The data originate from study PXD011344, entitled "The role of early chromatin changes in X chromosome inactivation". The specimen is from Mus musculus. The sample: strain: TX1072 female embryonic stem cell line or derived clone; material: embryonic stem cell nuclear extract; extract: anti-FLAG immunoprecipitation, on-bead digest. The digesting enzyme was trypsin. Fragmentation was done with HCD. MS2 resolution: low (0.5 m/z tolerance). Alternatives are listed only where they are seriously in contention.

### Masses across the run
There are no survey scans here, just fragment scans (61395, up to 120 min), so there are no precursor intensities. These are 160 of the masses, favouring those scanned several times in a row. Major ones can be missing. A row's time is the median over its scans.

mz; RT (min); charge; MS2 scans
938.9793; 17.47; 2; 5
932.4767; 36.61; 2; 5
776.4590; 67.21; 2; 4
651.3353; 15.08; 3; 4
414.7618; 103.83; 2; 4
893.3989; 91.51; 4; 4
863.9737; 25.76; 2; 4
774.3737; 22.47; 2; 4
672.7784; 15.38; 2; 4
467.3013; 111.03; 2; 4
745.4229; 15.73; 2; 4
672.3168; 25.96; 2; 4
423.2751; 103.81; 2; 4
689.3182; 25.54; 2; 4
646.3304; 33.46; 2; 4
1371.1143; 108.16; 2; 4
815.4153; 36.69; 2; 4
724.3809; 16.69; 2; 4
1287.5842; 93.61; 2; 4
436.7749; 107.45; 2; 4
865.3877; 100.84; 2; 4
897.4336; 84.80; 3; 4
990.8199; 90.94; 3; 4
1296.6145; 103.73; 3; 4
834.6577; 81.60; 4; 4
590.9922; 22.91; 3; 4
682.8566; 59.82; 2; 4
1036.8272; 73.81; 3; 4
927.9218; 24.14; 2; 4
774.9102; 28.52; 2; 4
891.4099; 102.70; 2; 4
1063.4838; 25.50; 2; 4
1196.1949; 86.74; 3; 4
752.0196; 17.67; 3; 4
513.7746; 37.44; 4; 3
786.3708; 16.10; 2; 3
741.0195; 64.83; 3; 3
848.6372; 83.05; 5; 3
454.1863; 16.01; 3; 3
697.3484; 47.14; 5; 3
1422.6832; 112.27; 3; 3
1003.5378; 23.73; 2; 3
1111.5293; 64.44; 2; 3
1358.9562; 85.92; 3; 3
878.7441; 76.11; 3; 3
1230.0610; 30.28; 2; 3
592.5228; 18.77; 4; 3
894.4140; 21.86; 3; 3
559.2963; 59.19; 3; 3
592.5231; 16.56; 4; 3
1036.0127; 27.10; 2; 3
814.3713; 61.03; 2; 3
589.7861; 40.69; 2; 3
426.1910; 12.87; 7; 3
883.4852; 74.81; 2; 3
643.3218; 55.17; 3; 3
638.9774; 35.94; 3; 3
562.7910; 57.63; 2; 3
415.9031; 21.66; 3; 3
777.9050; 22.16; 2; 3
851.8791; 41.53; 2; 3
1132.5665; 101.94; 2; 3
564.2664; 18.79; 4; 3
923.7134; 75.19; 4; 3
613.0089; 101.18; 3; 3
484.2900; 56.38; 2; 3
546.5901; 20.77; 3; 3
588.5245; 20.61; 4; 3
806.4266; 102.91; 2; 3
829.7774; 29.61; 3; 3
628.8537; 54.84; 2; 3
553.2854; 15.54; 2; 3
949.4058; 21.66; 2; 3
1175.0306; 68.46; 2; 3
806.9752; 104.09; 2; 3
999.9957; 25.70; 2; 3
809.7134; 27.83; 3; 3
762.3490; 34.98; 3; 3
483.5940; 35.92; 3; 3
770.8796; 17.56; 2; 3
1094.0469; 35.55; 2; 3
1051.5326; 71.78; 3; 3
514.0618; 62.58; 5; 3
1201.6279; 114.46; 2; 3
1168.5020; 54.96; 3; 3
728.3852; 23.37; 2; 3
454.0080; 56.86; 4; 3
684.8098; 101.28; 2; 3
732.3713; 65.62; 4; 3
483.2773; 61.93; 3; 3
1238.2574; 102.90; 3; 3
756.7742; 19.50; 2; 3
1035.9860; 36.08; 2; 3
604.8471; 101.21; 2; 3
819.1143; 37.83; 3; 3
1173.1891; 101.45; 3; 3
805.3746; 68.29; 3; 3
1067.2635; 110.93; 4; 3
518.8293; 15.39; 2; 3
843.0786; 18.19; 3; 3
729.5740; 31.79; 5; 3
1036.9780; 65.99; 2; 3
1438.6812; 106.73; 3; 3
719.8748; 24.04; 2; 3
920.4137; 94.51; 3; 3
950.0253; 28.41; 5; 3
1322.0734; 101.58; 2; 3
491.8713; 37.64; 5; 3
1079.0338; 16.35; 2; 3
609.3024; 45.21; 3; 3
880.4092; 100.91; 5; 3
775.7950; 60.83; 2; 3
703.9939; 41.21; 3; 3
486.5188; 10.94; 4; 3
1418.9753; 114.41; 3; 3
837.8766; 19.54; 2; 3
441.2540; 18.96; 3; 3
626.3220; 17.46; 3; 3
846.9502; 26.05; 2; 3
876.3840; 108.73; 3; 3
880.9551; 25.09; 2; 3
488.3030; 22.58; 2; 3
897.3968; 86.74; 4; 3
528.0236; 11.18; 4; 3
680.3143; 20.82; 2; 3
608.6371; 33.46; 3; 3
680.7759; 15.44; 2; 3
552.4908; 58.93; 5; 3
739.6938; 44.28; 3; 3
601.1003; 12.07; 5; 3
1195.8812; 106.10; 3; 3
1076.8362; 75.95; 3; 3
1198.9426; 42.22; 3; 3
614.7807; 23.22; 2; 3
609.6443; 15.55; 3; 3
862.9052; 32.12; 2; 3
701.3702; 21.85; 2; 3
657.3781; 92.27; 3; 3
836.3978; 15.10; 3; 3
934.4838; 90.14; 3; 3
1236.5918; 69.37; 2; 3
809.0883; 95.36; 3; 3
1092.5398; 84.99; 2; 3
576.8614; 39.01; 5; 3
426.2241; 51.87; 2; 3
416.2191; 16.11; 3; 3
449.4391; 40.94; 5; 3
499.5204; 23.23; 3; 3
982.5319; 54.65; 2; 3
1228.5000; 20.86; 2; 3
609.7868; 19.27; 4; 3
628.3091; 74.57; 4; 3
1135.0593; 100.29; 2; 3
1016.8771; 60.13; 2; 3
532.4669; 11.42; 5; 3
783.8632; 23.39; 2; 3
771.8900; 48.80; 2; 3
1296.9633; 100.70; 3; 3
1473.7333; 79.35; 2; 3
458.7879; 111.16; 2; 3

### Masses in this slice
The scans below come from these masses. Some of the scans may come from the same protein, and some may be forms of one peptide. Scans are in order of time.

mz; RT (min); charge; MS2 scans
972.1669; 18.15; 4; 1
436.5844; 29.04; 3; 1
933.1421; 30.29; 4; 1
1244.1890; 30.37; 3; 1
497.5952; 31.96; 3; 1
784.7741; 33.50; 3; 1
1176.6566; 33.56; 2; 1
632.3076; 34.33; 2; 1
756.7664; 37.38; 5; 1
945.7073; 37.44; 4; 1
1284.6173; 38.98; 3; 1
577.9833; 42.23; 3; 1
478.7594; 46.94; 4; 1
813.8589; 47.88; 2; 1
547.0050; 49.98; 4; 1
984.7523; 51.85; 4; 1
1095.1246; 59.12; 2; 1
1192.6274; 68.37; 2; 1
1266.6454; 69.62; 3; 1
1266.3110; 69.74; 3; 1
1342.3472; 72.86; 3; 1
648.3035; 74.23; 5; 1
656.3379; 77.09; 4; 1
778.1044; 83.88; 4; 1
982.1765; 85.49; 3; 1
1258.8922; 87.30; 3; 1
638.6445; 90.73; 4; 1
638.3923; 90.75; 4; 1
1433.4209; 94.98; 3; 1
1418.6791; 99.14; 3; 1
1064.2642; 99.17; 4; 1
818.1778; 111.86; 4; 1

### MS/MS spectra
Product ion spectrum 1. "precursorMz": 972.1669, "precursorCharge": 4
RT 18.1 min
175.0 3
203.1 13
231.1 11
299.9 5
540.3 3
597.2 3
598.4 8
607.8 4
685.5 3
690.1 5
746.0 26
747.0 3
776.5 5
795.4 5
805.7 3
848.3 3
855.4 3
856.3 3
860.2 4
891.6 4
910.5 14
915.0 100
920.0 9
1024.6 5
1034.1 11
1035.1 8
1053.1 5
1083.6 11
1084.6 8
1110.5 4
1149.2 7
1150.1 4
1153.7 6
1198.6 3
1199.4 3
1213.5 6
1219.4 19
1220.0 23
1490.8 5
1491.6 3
Fragment annotation: {"y1": 175.0, "y5": 598.4, "y6": 685.5, "y7": 848.3, "y13": 1490.8, "y13^2+": 746.0, "y14^2+": 795.4, "y18^2+": 1024.6, "y19^2+": 1053.1, "y31^3+": 1110.5, "y34^3+": 1219.4, "b2": 231.1, "b17^2+": 891.6, "b18^2+": 920.0, "b22^2+": 1149.2, "b23^2+": 1198.6, "a2": 203.1}
Possible peptides:
* TEPTEDSGSHHSSEGNEGTEVEVPAEDDDYSPPTKR, 90%
From: a variant or close relative of General transcription factor II-I (Gtf2i, Q9ESZ8)

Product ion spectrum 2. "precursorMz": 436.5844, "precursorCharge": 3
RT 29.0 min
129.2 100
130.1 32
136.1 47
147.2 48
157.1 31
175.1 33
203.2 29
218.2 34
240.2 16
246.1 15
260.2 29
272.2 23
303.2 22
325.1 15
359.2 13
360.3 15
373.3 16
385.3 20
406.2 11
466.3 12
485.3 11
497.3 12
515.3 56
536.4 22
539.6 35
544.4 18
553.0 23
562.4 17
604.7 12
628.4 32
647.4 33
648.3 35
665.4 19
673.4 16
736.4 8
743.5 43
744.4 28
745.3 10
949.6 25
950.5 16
Fragment annotation: {"y1": 147.2, "y2": 260.2, "y3": 373.3, "y4": 536.4, "y5": 665.4, "y8": 949.6, "y9^2+": 539.6, "y9^3+": 360.3, "b3": 359.2, "b5": 544.4, "y1-H2O": 129.2, "y8-H2O^2+": 466.3, "a2": 203.2, "Imm-Y": 136.1, "y8 M+1": 950.5}
Possible peptides:
* MVKGQVEYLLK, 99%
From: Chromobox protein homolog 5 (Cbx5, Q61686)

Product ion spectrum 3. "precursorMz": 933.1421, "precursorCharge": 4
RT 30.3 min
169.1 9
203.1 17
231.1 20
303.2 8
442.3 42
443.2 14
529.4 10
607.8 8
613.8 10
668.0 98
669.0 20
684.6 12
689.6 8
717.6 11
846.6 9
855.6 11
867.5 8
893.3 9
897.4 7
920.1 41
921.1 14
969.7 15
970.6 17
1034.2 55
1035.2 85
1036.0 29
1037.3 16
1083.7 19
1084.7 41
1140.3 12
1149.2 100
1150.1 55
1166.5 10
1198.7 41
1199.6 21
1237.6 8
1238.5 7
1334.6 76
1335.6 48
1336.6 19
Against scan 1, the neutral mass is about 156.10 Da lighter. The peaks in common include that scan's b2, b18^2+, b22^2+ and b23^2+. Moved by the same mass, divided by the ion's charge: scan 1's y5 to 442.3 (y4 here), y6 to 529.4 (y5 here), y13 to 1334.6 (y12 here), y13^2+ to 668.0 (y12^2+ here).
Fragment annotation: {"y4": 442.3, "y5": 529.4, "y9": 1037.3, "y10": 1166.5, "y11": 1237.6, "y12": 1334.6, "y12^2+": 668.0, "y25^3+": 897.4, "b2": 231.1, "b18^2+": 920.1, "b18^3+": 613.8, "b19^2+": 970.6, "b20^2+": 1035.2, "b21^2+": 1084.7, "b22^2+": 1149.2, "b23^2+": 1198.7, "b25^3+": 855.6, "a2": 203.1, "y13^2+ or b21-H2O^3+": 717.6, "y4 M+1": 443.2, "y11 M+1": 1238.5, "y12 M+1": 1335.6}
Possible peptides:
* TEPTEDSGSHHSSEGNEGTEVEVPAEDDDYSPPTK, 90%
From: a variant or close relative of General transcription factor II-I (Gtf2i, Q9ESZ8)

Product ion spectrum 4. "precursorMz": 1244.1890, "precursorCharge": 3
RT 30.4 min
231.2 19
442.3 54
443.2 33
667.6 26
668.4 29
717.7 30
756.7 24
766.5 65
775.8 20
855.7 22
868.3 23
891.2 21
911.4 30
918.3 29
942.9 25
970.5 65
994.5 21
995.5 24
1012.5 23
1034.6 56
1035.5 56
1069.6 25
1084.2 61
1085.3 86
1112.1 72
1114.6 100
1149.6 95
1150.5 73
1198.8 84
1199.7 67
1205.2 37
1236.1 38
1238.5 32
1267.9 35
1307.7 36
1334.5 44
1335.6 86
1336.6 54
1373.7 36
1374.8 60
Fragment annotation: {"y4": 442.3, "y12": 1334.5, "y26^3+": 942.9, "b19^2+": 970.5, "b21^2+": 1084.2, "b22^3+": 766.5, "b23^2+": 1198.8, "b25^3+": 855.7, "b2 or y2-NH3": 231.2, "b17^2+ or y25-H2O^3+": 891.2}
Possible peptides:
* TEPTEDSGSHHSSEGNEGTEVEVPAEDDDYSPPTK via the M+1 peak, 60%
From: a variant or close relative of General transcription factor II-I (Gtf2i, Q9ESZ8), if the peptide is right

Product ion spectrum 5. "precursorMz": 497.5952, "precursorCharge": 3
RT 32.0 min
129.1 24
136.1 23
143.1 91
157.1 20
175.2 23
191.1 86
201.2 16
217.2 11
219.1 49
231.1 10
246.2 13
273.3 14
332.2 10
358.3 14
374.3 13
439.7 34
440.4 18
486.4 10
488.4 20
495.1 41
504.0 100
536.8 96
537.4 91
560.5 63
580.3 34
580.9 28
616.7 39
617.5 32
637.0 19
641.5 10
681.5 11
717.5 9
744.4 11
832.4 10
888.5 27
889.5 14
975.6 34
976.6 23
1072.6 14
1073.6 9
Fragment annotation: {"y2": 246.2, "y3": 374.3, "y6": 641.5, "y7": 744.4, "y9": 888.5, "y10": 975.6, "y10^2+": 488.4, "y11": 1072.6, "y11^2+": 536.8, "y11^3+": 358.3, "y12^2+": 580.3, "y13^2+": 637.0, "b2": 219.1, "b3": 332.2, "y1-H2O": 129.1, "b2-H2O": 201.2, "b9-H2O": 832.4, "a2": 191.1, "y9 M+1": 889.5, "y10 M+1": 976.6, "y11 M+1": 1073.6}
Possible peptides:
* SMLSPSGSCGPIKVK, 99%
From: General transcription factor II-I (Gtf2i, Q9ESZ8)

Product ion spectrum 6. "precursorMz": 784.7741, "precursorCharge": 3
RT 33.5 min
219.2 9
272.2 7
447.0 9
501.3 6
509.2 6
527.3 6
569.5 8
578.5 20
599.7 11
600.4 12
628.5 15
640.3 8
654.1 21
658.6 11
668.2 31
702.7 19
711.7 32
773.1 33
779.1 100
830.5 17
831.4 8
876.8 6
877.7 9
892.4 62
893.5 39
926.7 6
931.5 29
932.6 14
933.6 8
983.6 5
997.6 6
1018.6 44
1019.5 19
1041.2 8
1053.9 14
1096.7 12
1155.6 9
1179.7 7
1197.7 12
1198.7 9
Fragment annotation: {"y2": 272.2, "y4": 501.3, "y5": 600.4, "y7": 830.5, "y8": 931.5, "y9": 1018.6, "y10": 1155.6, "y10^2+": 578.5, "y18^2+": 1053.9, "b8": 983.6, "b9": 1096.7, "b10": 1197.7, "b10^2+": 599.7, "b11^2+": 668.2, "b12^2+": 711.7, "b16^2+": 926.7, "b18^2+": 1041.2, "b10-H2O": 1179.7, "a2": 219.2, "b12-H2O^2+ or y18^3+": 702.7, "precursor-H2O^3+": 779.1, "y7 M+1": 831.4, "y8 M+1": 932.6, "y9 M+1": 1019.5, "b10 M+1": 1198.7}
Possible peptides:
* FVIKRPELLTHSTTEVTQPR, 99%
From: General transcription factor II-I (Gtf2i, Q9ESZ8)

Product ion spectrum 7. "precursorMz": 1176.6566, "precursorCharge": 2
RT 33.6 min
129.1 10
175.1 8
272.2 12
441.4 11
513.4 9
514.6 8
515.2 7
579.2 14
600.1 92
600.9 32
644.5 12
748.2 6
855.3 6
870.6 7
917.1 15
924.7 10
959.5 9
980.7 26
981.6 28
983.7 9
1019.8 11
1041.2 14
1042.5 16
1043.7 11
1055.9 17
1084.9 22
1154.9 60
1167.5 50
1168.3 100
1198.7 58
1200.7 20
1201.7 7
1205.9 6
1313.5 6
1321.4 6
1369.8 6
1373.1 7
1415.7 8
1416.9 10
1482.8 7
Same neutral mass as scan 6, at another charge and at about the same time. Shared peaks include that scan's b8, b18^2+ and y2.
Fragment annotation: {"y1": 175.1, "y2": 272.2, "y12": 1369.8, "y13": 1482.8, "y15^2+": 855.3, "b5": 644.5, "b7": 870.6, "b8": 983.7, "b18^2+": 1041.2, "precursor-H2O^2+": 1167.5}
Possible peptides:
* FVIKRPELLTHSTTEVTQPR, 90%
From: General transcription factor II-I (Gtf2i, Q9ESZ8)

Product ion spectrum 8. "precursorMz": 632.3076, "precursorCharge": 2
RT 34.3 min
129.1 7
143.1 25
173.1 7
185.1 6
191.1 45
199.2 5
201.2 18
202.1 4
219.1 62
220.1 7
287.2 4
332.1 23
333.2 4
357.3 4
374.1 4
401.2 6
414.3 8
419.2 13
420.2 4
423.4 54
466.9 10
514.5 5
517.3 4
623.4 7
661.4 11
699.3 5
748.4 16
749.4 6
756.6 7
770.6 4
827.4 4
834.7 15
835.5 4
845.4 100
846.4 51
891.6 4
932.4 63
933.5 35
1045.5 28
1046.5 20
Relative to scan 5, the neutral mass is about 227.16 Da lighter. Shared peaks include that scan's b2 and b3. Moved by the same mass: that scan's y6 to 414.3 (y4 here), y7 to 517.3 (y5 here), y9 to 661.4 (y7 here), y10 to 748.4 (y8 here), y11 to 845.4 (y9 here).
Fragment annotation: {"y3": 357.3, "y4": 414.3, "y5": 517.3, "y7": 661.4, "y8": 748.4, "y9": 845.4, "y9^2+": 423.4, "y10": 932.4, "y10^2+": 466.9, "y11": 1045.5, "b2": 219.1, "b3": 332.1, "b4": 419.2, "y1-H2O": 129.1, "y9-H2O": 827.4, "b2-H2O": 201.2, "b4-H2O": 401.2, "a2": 191.1, "precursor-H2O^2+": 623.4, "b4 M+1": 420.2, "y8 M+1": 749.4, "y9 M+1": 846.4, "y10 M+1": 933.5, "y11 M+1": 1046.5}
Possible peptides:
* SMLSPSGSCGPIK, 99%
From: General transcription factor II-I (Gtf2i, Q9ESZ8)

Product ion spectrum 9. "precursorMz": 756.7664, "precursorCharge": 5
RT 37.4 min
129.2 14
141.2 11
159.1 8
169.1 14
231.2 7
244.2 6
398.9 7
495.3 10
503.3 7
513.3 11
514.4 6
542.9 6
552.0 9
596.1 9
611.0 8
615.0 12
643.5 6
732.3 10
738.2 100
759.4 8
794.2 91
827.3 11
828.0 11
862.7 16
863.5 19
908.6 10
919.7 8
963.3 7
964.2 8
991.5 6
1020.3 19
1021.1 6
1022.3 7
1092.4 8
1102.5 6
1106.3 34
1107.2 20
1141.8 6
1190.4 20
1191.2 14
Fragment annotation: {"y7": 759.4, "y9": 991.5, "y10": 1092.4, "y11^2+": 611.0, "y16^2+": 908.6, "y18^2+": 1022.3, "y20^2+": 1106.3, "y21^2+": 1141.8, "y22^2+": 1190.4, "y22^3+": 794.2, "b5": 503.3, "b12": 1102.5, "b12^2+": 552.0, "y1-H2O": 129.2}
Possible peptides:
* TKGDTPASAGDTLSVPAPAVQHEDTIKTECPNTNEGK, 90%
From: a variant or close relative of MICOS complex subunit Mic60 (Immt, Q8CAQ8)

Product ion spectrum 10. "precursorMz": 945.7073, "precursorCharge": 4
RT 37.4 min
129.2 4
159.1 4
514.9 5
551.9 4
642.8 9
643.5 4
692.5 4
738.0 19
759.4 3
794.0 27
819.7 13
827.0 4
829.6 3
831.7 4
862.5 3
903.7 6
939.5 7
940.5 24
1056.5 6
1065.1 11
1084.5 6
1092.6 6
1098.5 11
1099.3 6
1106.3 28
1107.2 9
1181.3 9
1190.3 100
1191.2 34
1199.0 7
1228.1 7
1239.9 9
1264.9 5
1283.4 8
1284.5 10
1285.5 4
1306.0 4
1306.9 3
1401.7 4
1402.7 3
Same neutral mass as scan 9, in a different charge state and at about the same time. Shared peaks include that scan's b12^2+, y7, y10, y20^2+, y22^2+ and y22^3+.
Fragment annotation: {"y7": 759.4, "y8": 862.5, "y10": 1092.6, "y20^2+": 1106.3, "y20^3+": 738.0, "y22^2+": 1190.3, "y22^3+": 794.0, "y23^2+": 1239.9, "y23^3+": 827.0, "y24^2+": 1283.4, "b9": 829.6, "b12^2+": 551.9, "b15": 1401.7, "y1-H2O": 129.2, "y22-H2O^2+": 1181.3, "b12-H2O": 1084.5, "b14-H2O": 1284.5, "b14-H2O^2+": 642.8, "b15 M+1": 1402.7}
Possible peptides:
* TKGDTPASAGDTLSVPAPAVQHEDTIKTECPNTNEGK, 90%
From: a variant or close relative of MICOS complex subunit Mic60 (Immt, Q8CAQ8)

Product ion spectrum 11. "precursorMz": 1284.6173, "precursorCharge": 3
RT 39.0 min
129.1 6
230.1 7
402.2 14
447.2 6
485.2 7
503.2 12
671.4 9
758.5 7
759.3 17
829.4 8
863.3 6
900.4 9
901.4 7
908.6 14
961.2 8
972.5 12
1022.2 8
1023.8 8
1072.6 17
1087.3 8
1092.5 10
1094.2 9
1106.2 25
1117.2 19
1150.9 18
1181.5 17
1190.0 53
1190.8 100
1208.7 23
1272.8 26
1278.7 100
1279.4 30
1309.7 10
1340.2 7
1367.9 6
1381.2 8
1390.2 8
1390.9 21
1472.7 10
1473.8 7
Fragment annotation: {"y4": 447.2, "y7": 759.3, "y10": 1092.5, "y16^2+": 908.6, "y17^2+": 972.5, "y18^2+": 1022.2, "y20^2+": 1106.2, "y22^2+": 1190.0, "y25^2+": 1340.2, "y26^2+": 1390.2, "y33^3+": 1117.2, "y34^3+": 1150.9, "b2": 230.1, "b4": 402.2, "b5": 503.2, "b7": 671.4, "b8": 758.5, "b9": 829.4, "b10": 900.4, "b12": 1072.6, "b16": 1472.7, "b23^2+": 1087.3, "y1-H2O": 129.1, "y26-H2O^2+": 1381.2, "b5-H2O": 485.2, "y22-NH3^2+ or y22-H2O^2+": 1181.5, "precursor-H2O^3+": 1278.7, "b16 M+1": 1473.8}
Possible peptides:
* TKGDTPASAAGDTLSVPAPAVQHEDTIKTECPNTNEGK via the M+1 peak, 85%
From: a variant or close relative of MICOS complex subunit Mic60 (Immt, Q8CAQ8)

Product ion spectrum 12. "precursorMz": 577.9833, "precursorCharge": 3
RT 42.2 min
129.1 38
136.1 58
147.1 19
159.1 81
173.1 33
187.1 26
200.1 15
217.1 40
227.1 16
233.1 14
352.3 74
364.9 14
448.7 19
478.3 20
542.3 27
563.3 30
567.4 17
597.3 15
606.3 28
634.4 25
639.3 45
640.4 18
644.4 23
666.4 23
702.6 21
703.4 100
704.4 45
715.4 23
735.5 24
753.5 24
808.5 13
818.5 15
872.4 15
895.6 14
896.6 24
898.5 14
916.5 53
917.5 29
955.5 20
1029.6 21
Fragment annotation: {"y1": 147.1, "y6": 606.3, "y7": 703.4, "y7^2+": 352.3, "b5": 567.4, "b6": 666.4, "b7": 753.5, "b8": 916.5, "b9": 1029.6, "y1-H2O": 129.1, "y2-NH3": 217.1, "b7-H2O": 735.5, "b8-H2O": 898.5, "Imm-Y": 136.1, "y7 M+1": 704.4, "b8 M+1": 917.5}
Possible peptides:
* KPELVVSYLPPGM(+15.99)ASK, 98%
From: General transcription factor II-I (Gtf2i, Q9ESZ8)

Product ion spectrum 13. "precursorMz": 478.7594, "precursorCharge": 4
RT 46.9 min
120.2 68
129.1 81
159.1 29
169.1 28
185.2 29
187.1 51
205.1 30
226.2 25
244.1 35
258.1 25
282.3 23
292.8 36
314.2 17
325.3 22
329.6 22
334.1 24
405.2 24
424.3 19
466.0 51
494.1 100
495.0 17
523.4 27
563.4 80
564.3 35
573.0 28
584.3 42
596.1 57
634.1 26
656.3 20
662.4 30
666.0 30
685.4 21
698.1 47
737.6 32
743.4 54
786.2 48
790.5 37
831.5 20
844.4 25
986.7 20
Fragment annotation: {"y4": 563.4, "y4^2+": 282.3, "y5": 662.4, "y6": 790.5, "y8": 986.7, "y8^2+": 494.1, "y8^3+": 329.6, "y10^2+": 596.1, "y12^2+": 698.1, "y12^3+": 466.0, "b2": 205.1, "b3": 334.1, "b4": 405.2, "y1-H2O": 129.1, "b2-H2O": 187.1, "Imm-F": 120.2, "y4 M+1": 564.3}
Possible peptides:
* FGEAIGM(+15.99)GFPVKVPYRK, 99%
From: General transcription factor II-I (Gtf2i, Q9ESZ8)

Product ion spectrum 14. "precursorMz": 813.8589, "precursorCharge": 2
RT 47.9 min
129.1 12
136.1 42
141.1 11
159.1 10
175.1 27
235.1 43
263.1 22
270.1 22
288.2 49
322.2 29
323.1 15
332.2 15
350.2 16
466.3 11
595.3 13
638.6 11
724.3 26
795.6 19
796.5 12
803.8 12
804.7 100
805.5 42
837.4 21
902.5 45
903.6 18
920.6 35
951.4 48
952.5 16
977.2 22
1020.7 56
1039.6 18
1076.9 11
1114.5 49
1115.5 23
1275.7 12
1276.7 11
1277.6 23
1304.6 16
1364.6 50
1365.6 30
Fragment annotation: {"y1": 175.1, "y4": 466.3, "y5": 595.3, "y6": 724.3, "y7": 837.4, "y8": 951.4, "y9": 1114.5, "y10": 1277.6, "y11": 1364.6, "b2": 263.1, "b3": 350.2, "b3-H2O": 332.2, "a2": 235.1, "a3": 322.2, "precursor-H2O^2+": 804.7, "Imm-Y": 136.1, "y8 M+1": 952.5, "y9 M+1": 1115.5, "y11 M+1": 1365.6}
Possible peptides:
* VYSYYNLEESCTR, 99%
From: Complement C3 (C3, P01027)

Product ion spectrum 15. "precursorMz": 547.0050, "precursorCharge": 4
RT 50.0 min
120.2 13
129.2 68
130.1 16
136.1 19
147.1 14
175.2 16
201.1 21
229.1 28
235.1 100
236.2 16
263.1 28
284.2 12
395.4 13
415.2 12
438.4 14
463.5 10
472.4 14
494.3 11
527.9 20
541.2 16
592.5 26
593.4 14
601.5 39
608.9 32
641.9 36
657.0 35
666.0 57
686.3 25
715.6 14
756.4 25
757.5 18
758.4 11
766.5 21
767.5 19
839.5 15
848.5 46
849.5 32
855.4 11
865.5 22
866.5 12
Fragment annotation: {"y1": 147.1, "y2": 284.2, "y3": 415.2, "y10^2+": 601.5, "y11^2+": 666.0, "y12^2+": 715.6, "y14^2+": 848.5, "y15^3+": 608.9, "y16^3+": 641.9, "b2": 263.1, "b6": 756.4, "b7": 855.4, "y1-H2O": 129.2, "y9-H2O^2+": 527.9, "y11-H2O^2+": 657.0, "y14-H2O^2+": 839.5, "a2": 235.1, "y8^2+ or b4-H2O": 472.4, "y6 or b11^2+": 686.3, "Imm-F": 120.2, "Imm-Y": 136.1}
Possible peptides:
* DFVKYCVEEEEKAAEMHK, 99%
From: General transcription factor II-I (Gtf2i, Q9ESZ8)

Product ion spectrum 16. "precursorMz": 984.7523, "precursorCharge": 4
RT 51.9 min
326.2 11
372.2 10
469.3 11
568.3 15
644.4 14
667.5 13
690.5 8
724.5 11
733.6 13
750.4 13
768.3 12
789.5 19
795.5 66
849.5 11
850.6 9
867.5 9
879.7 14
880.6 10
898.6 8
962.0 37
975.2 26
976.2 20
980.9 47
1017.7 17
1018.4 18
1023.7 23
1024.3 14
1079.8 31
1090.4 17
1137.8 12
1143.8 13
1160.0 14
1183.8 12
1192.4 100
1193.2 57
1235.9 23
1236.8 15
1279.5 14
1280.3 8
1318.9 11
Fragment annotation: {"y5": 644.4, "y6^2+": 372.2, "y20^2+": 1079.8, "y21^2+": 1143.8, "y22^2+": 1192.4, "y22^3+": 795.5, "y23^2+": 1235.9, "y28^3+": 980.9, "y29^3+": 1023.7, "y31^3+": 1090.4, "b3": 326.2, "b5": 568.3, "b6": 667.5, "b7": 768.3, "b8": 867.5, "b14^2+": 733.6, "b7-H2O": 750.4, "b8-H2O": 849.5, "b22-H2O^2+": 1137.8, "y24^2+ or y36^3+": 1279.5}
Possible peptides:
* VPEIEVTVEGPNNSSPQTSAVRTPTQTNGSNVPFKPR via the M+1 peak, 35%
* VPEIEVTVEGPNNSSPQTSAVRTPTQTN(+0.98)GSNVPFKPR, 25%
* VPEIEVTVEGPNN(+0.98)SSPQTSAVRTPTQTNGSNVPFKPR, 5%
* VPEIEVTVEGPNNSSPQTSAVRTPTQTNGSN(+0.98)VPFKPR, 5%
Deamidation and a 13C precursor both add about 1 Da.
From: General transcription factor II-I (Gtf2i, Q9ESZ8), if the peptide is right

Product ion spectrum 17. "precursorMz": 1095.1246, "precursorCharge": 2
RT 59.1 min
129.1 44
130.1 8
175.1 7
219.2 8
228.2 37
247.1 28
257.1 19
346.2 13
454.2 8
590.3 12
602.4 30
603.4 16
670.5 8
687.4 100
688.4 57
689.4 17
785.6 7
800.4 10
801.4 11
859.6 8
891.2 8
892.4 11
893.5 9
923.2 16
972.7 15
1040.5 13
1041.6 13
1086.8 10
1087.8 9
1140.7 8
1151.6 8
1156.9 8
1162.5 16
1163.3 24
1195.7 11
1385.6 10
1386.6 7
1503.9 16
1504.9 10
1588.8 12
Fragment annotation: {"y6": 590.3, "y7": 687.4, "y8": 800.4, "b2": 247.1, "b3": 346.2, "b5": 602.4, "b9": 1040.5, "y1-H2O": 129.1, "y7-NH3": 670.5, "y15-H2O^2+": 785.6, "a2": 219.2, "y7 M+1": 688.4}
Possible peptides:
* FVVKKPELVVSYLPPGMASK, 90%
From: General transcription factor II-I (Gtf2i, Q9ESZ8)

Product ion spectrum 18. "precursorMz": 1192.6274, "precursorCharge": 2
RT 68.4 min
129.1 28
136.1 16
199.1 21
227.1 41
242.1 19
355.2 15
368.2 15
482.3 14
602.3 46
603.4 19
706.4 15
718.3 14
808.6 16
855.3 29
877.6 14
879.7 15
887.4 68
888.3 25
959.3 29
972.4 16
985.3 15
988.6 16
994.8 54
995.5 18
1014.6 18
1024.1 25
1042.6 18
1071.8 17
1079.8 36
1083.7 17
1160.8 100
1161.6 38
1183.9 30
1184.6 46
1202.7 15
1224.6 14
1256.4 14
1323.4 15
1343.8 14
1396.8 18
Fragment annotation: {"y5": 602.3, "y8": 887.4, "y11": 1202.7, "y18^2+": 959.3, "y20^2+": 1079.8, "b2": 227.1, "b8": 808.6, "y1-H2O": 129.1, "y2-H2O": 242.1, "a2": 199.1, "a9": 879.7, "precursor-H2O^2+": 1183.9, "y5 M+1": 603.4, "y8 M+1": 888.3}
Possible peptides:
* IILQGSPVVQM(+15.99)AEDAVDGERLK, 90%
From: Complement C3 (C3, P01027)

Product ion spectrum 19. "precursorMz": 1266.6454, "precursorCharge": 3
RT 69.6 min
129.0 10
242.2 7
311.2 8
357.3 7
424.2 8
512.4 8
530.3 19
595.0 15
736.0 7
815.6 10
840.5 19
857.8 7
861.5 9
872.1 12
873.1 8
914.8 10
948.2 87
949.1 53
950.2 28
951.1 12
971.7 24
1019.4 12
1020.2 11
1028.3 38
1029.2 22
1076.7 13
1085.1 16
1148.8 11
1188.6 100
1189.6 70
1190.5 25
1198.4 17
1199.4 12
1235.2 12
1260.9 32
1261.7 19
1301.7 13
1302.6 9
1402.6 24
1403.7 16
Fragment annotation: {"y7": 861.5, "y10": 1188.6, "y10^2+": 595.0, "y11": 1301.7, "y12": 1402.6, "y14^2+": 815.6, "y15^2+": 872.1, "b2": 242.2, "b5": 530.3, "b8": 840.5, "b15^2+": 736.0, "b19^2+": 971.7, "b20^2+": 1028.3, "b22^2+": 1148.8, "b23^2+": 1198.4, "y1-H2O": 129.0, "b5-H2O": 512.4, "b18^2+ or y25^3+": 914.8, "y10 M+1": 1189.6, "y11 M+1": 1302.6, "y12 M+1": 1403.7}
Possible peptides:
* KINSSPNVNTTASGVEDLNIIQVTIPDDDNERLSK via the M+1 peak, 80%
* KINSSPNVNTTASGVEDLN(+0.98)IIQVTIPDDDNERLSK, 5%
Deamidation and a 13C precursor both add about 1 Da.
From: General transcription factor II-I (Gtf2i, Q9ESZ8)

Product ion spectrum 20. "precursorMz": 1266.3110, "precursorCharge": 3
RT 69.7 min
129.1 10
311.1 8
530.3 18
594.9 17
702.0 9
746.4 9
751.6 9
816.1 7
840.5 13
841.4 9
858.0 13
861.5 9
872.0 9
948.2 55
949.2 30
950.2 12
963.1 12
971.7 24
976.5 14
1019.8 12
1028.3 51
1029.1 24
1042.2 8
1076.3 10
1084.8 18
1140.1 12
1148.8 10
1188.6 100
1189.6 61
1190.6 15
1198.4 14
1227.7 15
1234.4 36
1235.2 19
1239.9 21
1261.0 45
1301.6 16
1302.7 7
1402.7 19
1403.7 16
Fragment annotation: {"y6": 746.4, "y7": 861.5, "y8": 976.5, "y10": 1188.6, "y10^2+": 594.9, "y11": 1301.6, "y12": 1402.7, "y12^2+": 702.0, "y13^2+": 751.6, "y15^2+": 872.0, "y18^2+": 1042.2, "b5": 530.3, "b8": 840.5, "b12": 1227.7, "b17^2+": 858.0, "b19^2+": 971.7, "b20^2+": 1028.3, "b21^2+": 1084.8, "b22^2+": 1148.8, "b23^2+": 1198.4, "y1-H2O": 129.1, "b24-H2O^2+": 1239.9, "b8 M+1": 841.4, "y10 M+1": 1189.6, "y11 M+1": 1302.7, "y12 M+1": 1403.7}
Possible peptides:
* KINSSPNVNTTASGVEDLNIIQVTIPDDDNERLSK, 90%
From: General transcription factor II-I (Gtf2i, Q9ESZ8)

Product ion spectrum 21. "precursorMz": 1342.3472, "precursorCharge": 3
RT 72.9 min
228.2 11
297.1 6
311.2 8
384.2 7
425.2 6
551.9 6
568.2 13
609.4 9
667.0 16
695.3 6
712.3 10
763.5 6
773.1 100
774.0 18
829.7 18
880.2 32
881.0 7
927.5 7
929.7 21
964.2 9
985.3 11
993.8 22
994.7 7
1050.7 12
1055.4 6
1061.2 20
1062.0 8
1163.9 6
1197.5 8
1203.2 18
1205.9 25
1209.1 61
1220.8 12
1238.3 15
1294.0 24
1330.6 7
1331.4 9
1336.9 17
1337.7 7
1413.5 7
Fragment annotation: {"y9^2+": 551.9, "y10^2+": 609.4, "y11^2+": 667.0, "y13^2+": 773.1, "y14^2+": 829.7, "y15^2+": 880.2, "y16^2+": 929.7, "y17^2+": 993.8, "y20^2+": 1163.9, "y33^3+": 1209.1, "b2": 228.2, "b7": 712.3, "b9": 927.5, "b19^2+": 964.2, "b36^3+": 1294.0, "b3-H2O": 297.1, "b4-H2O": 384.2, "b7-NH3": 695.3}
Possible peptides:
* INSSPNVNTTASGVEDLNIIQVTIPDDDNERLSKVEK, 90%
From: General transcription factor II-I (Gtf2i, Q9ESZ8)

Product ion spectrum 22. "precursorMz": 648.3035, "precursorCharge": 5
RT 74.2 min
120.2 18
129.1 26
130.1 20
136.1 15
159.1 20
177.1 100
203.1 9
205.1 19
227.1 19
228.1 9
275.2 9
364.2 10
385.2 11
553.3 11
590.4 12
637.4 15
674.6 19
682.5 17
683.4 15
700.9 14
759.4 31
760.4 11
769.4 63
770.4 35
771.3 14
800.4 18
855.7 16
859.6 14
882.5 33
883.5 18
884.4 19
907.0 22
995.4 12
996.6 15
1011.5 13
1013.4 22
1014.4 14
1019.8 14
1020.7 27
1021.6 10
Fragment annotation: {"y2": 275.2, "y4": 553.3, "y5": 682.5, "y6": 769.4, "y6^2+": 385.2, "y7": 882.5, "y8": 995.4, "y17^3+": 674.6, "b2": 205.1, "y1-H2O": 129.1, "b8-H2O": 884.4, "a2": 177.1, "Imm-F": 120.2, "Imm-W": 159.1, "y6 M+1": 770.4, "y7 M+1": 883.5}
Possible peptides:
* GFSEEHNTWEPEKNLDCPELISEFMKK, 90%
From: Chromobox protein homolog 5 (Cbx5, Q61686)

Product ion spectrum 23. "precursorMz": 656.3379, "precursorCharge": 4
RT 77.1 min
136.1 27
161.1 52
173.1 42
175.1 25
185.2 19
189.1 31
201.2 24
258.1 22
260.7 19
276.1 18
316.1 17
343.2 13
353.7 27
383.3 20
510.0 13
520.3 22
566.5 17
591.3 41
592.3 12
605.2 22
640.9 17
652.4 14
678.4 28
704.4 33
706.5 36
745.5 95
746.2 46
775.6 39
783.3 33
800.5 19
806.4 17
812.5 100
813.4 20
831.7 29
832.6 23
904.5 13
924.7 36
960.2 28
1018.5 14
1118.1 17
Fragment annotation: {"y1": 175.1, "y3": 383.3, "y4": 520.3, "y4^2+": 260.7, "y5": 591.3, "y8": 904.5, "y9": 1018.5, "y9^2+": 510.0, "y10^2+": 566.5, "y14^2+": 775.6, "y17^2+": 924.7, "y19^3+": 678.4, "y21^3+": 745.5, "y22^3+": 783.3, "y23^3+": 812.5, "b2": 189.1, "b3": 276.1, "b15^2+": 746.2, "y7-NH3": 800.5, "b3-H2O": 258.1, "a2": 161.1, "y6 or b7": 704.4, "y18^2+ or b19^2+": 960.2, "y5 M+1": 592.3}
Possible peptides:
* GMSISDLAGKLSTDDLNSLIAHAHR, 99%
From: MICOS complex subunit Mic60 (Immt, Q8CAQ8)

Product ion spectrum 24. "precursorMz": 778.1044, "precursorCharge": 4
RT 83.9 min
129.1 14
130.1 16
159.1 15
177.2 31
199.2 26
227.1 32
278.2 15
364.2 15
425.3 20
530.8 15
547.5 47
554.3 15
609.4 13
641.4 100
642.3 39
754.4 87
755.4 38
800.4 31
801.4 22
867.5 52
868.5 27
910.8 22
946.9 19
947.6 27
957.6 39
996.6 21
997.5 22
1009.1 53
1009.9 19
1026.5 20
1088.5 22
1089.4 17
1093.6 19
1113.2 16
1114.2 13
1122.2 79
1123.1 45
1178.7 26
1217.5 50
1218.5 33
Compared with scan 22, the neutral mass is about 128.09 Da lighter. Moved by the same mass: scan 22's y4 to 425.3 (y3 here), y5 to 554.3 (y4 here), y6 to 641.4 (y5 here), y7 to 754.4 (y6 here), y8 to 867.5 (y7 here).
Fragment annotation: {"y2": 278.2, "y3": 425.3, "y4": 554.3, "y5": 641.4, "y6": 754.4, "y7": 867.5, "y8": 996.6, "y9": 1093.6, "y9^2+": 547.5, "y16^2+": 946.9, "b9": 1088.5, "b10": 1217.5, "b10^2+": 609.4, "b16^2+": 957.6, "b17^2+": 1009.1, "b19^2+": 1122.2, "b20^2+": 1178.7, "y1-H2O": 129.1, "y1-NH3": 130.1, "b19-H2O^2+": 1113.2, "a2": 177.2, "Imm-W": 159.1, "y5 M+1": 642.3, "y6 M+1": 755.4, "y7 M+1": 868.5, "b9 M+1": 1089.4, "b10 M+1": 1218.5}
Possible peptides:
* GFSEEHNTWEPEKNLDCPELISEFMK, 90%
From: Chromobox protein homolog 5 (Cbx5, Q61686)

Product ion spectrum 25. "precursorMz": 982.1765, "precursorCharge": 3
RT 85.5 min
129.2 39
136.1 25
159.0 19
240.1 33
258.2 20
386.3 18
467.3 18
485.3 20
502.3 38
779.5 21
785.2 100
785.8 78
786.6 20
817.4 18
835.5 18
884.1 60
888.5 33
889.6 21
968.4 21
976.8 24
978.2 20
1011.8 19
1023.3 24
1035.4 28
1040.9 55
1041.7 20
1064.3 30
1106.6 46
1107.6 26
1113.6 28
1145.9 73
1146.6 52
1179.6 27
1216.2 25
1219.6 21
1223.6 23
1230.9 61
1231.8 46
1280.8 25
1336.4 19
Fragment annotation: {"y5": 502.3, "y7": 817.4, "y8": 888.5, "y9": 1035.4, "y10": 1106.6, "y11": 1219.6, "y22^2+": 1230.9, "b2": 258.2, "b3": 386.3, "b4": 485.3, "y1-H2O": 129.2, "b2-H2O": 240.1, "b4-H2O": 467.3, "b7-NH3": 779.5, "Imm-W": 159.0, "y8 M+1": 889.6, "y10 M+1": 1107.6}
Possible peptides:
* EKQVPVDVVEMKETIIAFAWEPNGSK, 90%
From: Eukaryotic translation initiation factor 3 subunit B (Eif3b, Q8JZQ9)

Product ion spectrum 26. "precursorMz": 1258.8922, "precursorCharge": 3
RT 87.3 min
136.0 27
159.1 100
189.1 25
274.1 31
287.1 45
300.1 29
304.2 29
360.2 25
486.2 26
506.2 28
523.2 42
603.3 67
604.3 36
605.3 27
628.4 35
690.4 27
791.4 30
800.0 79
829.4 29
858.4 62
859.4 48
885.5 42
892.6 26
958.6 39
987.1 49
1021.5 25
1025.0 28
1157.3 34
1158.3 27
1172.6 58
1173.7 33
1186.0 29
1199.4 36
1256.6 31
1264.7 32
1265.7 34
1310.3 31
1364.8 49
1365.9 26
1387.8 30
Fragment annotation: {"y2": 304.2, "y4": 506.2, "y5": 603.3, "y6": 690.4, "y8": 858.4, "y9": 1021.5, "y24^2+": 1364.8, "b2": 189.1, "b4": 360.2, "b5": 523.2, "b22^2+": 1265.7, "b22-H2O^2+": 1256.6, "Imm-Y": 136.0, "Imm-W": 159.1}
Possible peptides:
* STGNYVDFYSAARPYSELN(+0.98)YETSHYPASPDSWV, 50%
* STGNYVDFYSAAR(+0.98)PYSELNYETSHYPASPDSWV, 15%
* STGNYVDFYSAARPYSELNYETSHYPASPDSWV via the M+1 peak, 15%
From: Catenin delta-2 (Ctnnd2, O35927), if the peptide is right

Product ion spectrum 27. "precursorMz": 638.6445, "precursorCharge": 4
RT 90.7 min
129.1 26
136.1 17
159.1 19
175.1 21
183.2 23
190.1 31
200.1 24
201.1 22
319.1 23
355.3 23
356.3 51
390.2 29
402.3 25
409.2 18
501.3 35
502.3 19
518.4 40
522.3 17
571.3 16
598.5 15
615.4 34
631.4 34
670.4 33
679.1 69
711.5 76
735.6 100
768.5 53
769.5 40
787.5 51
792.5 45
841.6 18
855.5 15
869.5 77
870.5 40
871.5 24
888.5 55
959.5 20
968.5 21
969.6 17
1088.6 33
Fragment annotation: {"y1": 175.1, "y3": 402.3, "y4": 501.3, "y6": 711.5, "y6^2+": 356.3, "y7": 768.5, "y8": 869.5, "b3": 355.3, "b5": 615.4, "b12^2+": 679.1, "b13^2+": 735.6, "b15^2+": 841.6, "a1": 129.1, "y9 or y18^2+": 968.5, "y8 M+1": 870.5}
Possible peptides:
* RVVFLKQLDSGLLLVTGPLVINR via the M+1 peak, 99%
From: Large ribosomal subunit protein eL6 (Rpl6, P47911)

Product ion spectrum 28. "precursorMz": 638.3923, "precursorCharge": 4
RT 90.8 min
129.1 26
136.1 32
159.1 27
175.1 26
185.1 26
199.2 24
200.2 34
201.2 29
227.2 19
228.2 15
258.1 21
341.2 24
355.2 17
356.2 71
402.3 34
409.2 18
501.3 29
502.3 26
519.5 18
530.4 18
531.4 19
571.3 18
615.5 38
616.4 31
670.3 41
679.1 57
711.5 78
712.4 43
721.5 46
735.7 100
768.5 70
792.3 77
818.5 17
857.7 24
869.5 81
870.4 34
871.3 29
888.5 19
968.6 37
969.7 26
Fragment annotation: {"y1": 175.1, "y3": 402.3, "y4": 501.3, "y6": 711.5, "y6^2+": 356.2, "y7": 768.5, "y8": 869.5, "y9": 968.6, "b3": 355.2, "b5": 615.5, "b12^2+": 679.1, "b13^2+": 735.7, "b14^2+": 792.3, "a1": 129.1, "y6 M+1": 712.4, "y8 M+1": 870.4, "y9 M+1": 969.7}
Possible peptides:
* RVVFLKQLDSGLLLVTGPLVINR, 99%
From: Large ribosomal subunit protein eL6 (Rpl6, P47911)

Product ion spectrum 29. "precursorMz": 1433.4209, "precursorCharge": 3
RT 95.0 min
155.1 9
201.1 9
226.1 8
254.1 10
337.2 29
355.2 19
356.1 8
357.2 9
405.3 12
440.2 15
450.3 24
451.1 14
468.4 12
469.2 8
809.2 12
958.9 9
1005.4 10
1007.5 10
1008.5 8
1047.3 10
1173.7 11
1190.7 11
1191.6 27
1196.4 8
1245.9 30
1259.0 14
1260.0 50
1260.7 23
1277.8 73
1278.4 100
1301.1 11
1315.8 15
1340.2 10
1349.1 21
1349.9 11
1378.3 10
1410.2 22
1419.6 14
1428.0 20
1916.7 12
Fragment annotation: {"y14^2+": 809.2, "y18^2+": 1007.5, "y31^3+": 1190.7, "y33^3+": 1277.8, "y35^3+": 1349.1, "b2": 155.1, "b4": 355.2, "b5": 468.4, "b4-H2O": 337.2, "b5-H2O": 450.3, "a3": 226.1, "b3 or y2-H2O": 254.1}
Possible peptides:
* GPVTIPYPLFQSHVEDLYVEGLPEGIPFRRPSTYGIPR via the M+1 peak, 60%
From: General transcription factor II-I (Gtf2i, Q9ESZ8), if the peptide is right

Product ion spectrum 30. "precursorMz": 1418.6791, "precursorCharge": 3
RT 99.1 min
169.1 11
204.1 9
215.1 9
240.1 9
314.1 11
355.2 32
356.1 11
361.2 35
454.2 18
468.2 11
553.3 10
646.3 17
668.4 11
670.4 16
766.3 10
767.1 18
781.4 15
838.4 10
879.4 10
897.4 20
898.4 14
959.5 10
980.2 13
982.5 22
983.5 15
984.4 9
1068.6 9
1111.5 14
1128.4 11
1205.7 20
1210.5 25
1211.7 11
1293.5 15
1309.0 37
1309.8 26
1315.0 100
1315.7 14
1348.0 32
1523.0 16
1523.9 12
Fragment annotation: {"y3": 361.2, "y6": 646.3, "y14^2+": 766.3, "y21^3+": 767.1, "y24^2+": 1309.0, "y28^2+": 1523.0, "b2": 215.1, "b3": 314.1, "b6": 553.3, "b7": 668.4, "b8": 781.4, "b11": 1111.5, "b12": 1210.5, "a5": 454.2, "b12 M+1": 1211.7}
Possible peptides:
* VDVPAADLSDQVPDTDSETRIILQGSPVVQM(+15.99)AEDAVDGER, 90%
From: Complement C3 (C3, P01027)

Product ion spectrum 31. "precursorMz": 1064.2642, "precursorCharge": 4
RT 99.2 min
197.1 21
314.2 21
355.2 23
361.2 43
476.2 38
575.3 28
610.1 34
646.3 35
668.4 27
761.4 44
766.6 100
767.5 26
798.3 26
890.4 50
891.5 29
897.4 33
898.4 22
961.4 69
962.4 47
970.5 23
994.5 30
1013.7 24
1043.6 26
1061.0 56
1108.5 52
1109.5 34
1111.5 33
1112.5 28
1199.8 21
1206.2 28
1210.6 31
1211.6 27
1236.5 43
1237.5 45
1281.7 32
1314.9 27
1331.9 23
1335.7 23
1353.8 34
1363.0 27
The same neutral mass as scan 30, at another charge and at about the same time. Shared peaks include scan 30's b3, b11, b12, y3, y6 and y14^2+.
Fragment annotation: {"y3": 361.2, "y4": 476.2, "y5": 575.3, "y6": 646.3, "y7": 761.4, "y8": 890.4, "y9": 961.4, "y10": 1108.5, "y11": 1236.5, "y12": 1335.7, "y14^2+": 766.6, "b3": 314.2, "b11": 1111.5, "b12": 1210.6, "b2-H2O": 197.1, "y12^2+ or b7": 668.4, "y8 M+1": 891.5, "y9 M+1": 962.4, "y10 M+1": 1109.5, "b11 M+1": 1112.5, "b12 M+1": 1211.6}
Possible peptides:
* VDVPAADLSDQVPDTDSETRIILQGSPVVQM(+15.99)AEDAVDGER, 90%
From: Complement C3 (C3, P01027)

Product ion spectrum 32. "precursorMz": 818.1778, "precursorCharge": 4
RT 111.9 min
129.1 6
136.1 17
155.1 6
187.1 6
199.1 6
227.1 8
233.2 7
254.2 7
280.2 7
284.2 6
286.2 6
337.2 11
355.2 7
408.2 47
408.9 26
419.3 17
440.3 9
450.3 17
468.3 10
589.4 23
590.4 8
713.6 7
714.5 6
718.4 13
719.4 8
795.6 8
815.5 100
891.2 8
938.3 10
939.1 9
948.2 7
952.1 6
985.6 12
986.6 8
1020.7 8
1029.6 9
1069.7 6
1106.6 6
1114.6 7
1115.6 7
Fragment annotation: {"y3": 419.3, "y5": 589.4, "y6": 718.4, "y7": 815.5, "y7^2+": 408.2, "y9": 985.6, "y10": 1114.6, "b2": 155.1, "b3": 254.2, "b4": 355.2, "b5": 468.3, "b16^2+": 891.2, "b4-H2O": 337.2, "b5-H2O": 450.3, "b19-H2O^2+": 1069.7, "a5": 440.3, "Imm-Y": 136.1, "y5 M+1": 590.4, "y9 M+1": 986.6}
Possible peptides:
* GPVTIPYPLFQSHVEDLYVEGLPEGIPFR, 90%
From: General transcription factor II-I (Gtf2i, Q9ESZ8)

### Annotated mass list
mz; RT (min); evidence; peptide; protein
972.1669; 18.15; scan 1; TEPTEDSGSHHSSEGNEGTEVEVPAEDDDYSPPTKR; a variant or close relative of Gtf2i
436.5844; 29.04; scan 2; MVKGQVEYLLK; Cbx5
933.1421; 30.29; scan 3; TEPTEDSGSHHSSEGNEGTEVEVPAEDDDYSPPTK; a variant or close relative of Gtf2i
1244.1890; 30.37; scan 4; TEPTEDSGSHHSSEGNEGTEVEVPAEDDDYSPPTK via the M+1 peak (uncertain); a variant or close relative of Gtf2i, if the peptide is right
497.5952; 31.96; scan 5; SMLSPSGSCGPIKVK; Gtf2i
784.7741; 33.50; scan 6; FVIKRPELLTHSTTEVTQPR; Gtf2i
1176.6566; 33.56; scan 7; FVIKRPELLTHSTTEVTQPR; Gtf2i
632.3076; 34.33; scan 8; SMLSPSGSCGPIK; Gtf2i
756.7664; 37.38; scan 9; TKGDTPASAGDTLSVPAPAVQHEDTIKTECPNTNEGK; a variant or close relative of Immt
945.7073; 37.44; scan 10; TKGDTPASAGDTLSVPAPAVQHEDTIKTECPNTNEGK; a variant or close relative of Immt
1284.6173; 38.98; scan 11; TKGDTPASAAGDTLSVPAPAVQHEDTIKTECPNTNEGK via the M+1 peak; a variant or close relative of Immt
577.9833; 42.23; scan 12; KPELVVSYLPPGM(+15.99)ASK; Gtf2i
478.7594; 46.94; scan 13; FGEAIGM(+15.99)GFPVKVPYRK; Gtf2i
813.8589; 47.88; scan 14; VYSYYNLEESCTR; C3
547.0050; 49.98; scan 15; DFVKYCVEEEEKAAEMHK; Gtf2i
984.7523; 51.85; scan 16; VPEIEVTVEGPNNSSPQTSAVRTPTQTNGSNVPFKPR via the M+1 peak (only a guess); Gtf2i, if the peptide is right
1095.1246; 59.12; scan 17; FVVKKPELVVSYLPPGMASK; Gtf2i
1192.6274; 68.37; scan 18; IILQGSPVVQM(+15.99)AEDAVDGERLK; C3
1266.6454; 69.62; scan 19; KINSSPNVNTTASGVEDLNIIQVTIPDDDNERLSK via the M+1 peak (uncertain); Gtf2i
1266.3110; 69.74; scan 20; KINSSPNVNTTASGVEDLNIIQVTIPDDDNERLSK; Gtf2i
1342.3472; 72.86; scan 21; INSSPNVNTTASGVEDLNIIQVTIPDDDNERLSKVEK; Gtf2i
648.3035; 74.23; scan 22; GFSEEHNTWEPEKNLDCPELISEFMKK; Cbx5
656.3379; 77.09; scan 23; GMSISDLAGKLSTDDLNSLIAHAHR; Immt
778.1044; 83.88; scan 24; GFSEEHNTWEPEKNLDCPELISEFMK; Cbx5
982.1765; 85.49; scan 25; EKQVPVDVVEMKETIIAFAWEPNGSK; Eif3b
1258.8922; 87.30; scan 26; STGNYVDFYSAARPYSELN(+0.98)YETSHYPASPDSWV (only a guess); Ctnnd2, if the peptide is right
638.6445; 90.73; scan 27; RVVFLKQLDSGLLLVTGPLVINR via the M+1 peak; Rpl6
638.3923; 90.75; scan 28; RVVFLKQLDSGLLLVTGPLVINR; Rpl6
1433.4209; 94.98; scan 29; GPVTIPYPLFQSHVEDLYVEGLPEGIPFRRPSTYGIPR via the M+1 peak (uncertain); Gtf2i, if the peptide is right
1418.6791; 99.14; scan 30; VDVPAADLSDQVPDTDSETRIILQGSPVVQM(+15.99)AEDAVDGER; C3
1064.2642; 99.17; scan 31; VDVPAADLSDQVPDTDSETRIILQGSPVVQM(+15.99)AEDAVDGER; C3
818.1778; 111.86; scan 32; GPVTIPYPLFQSHVEDLYVEGLPEGIPFR; Gtf2i

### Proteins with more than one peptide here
- Scans 1, 3, 5, 6, 7, 8, 12, 13, 15, 17, 19, 20, 21 and 32: 12 peptides of General transcription factor II-I (Gtf2i, Q9ESZ8) or of its close relatives. Scans 4, 16 and 29 may belong here too.
- Scans 2, 22 and 24: 3 peptides of Chromobox protein homolog 5 (Cbx5, Q61686). These scans cover residues 30-40 and 43-69 of its 191 residues.
- Scans 9, 10, 11 and 23: 3 peptides of MICOS complex subunit Mic60 (Immt, Q8CAQ8) or of its close relatives.
- Scans 14, 18, 30 and 31: 3 peptides of Complement C3 (C3, P01027). These scans cover residues 960-1001 and 1479-1491 of its 1663 residues.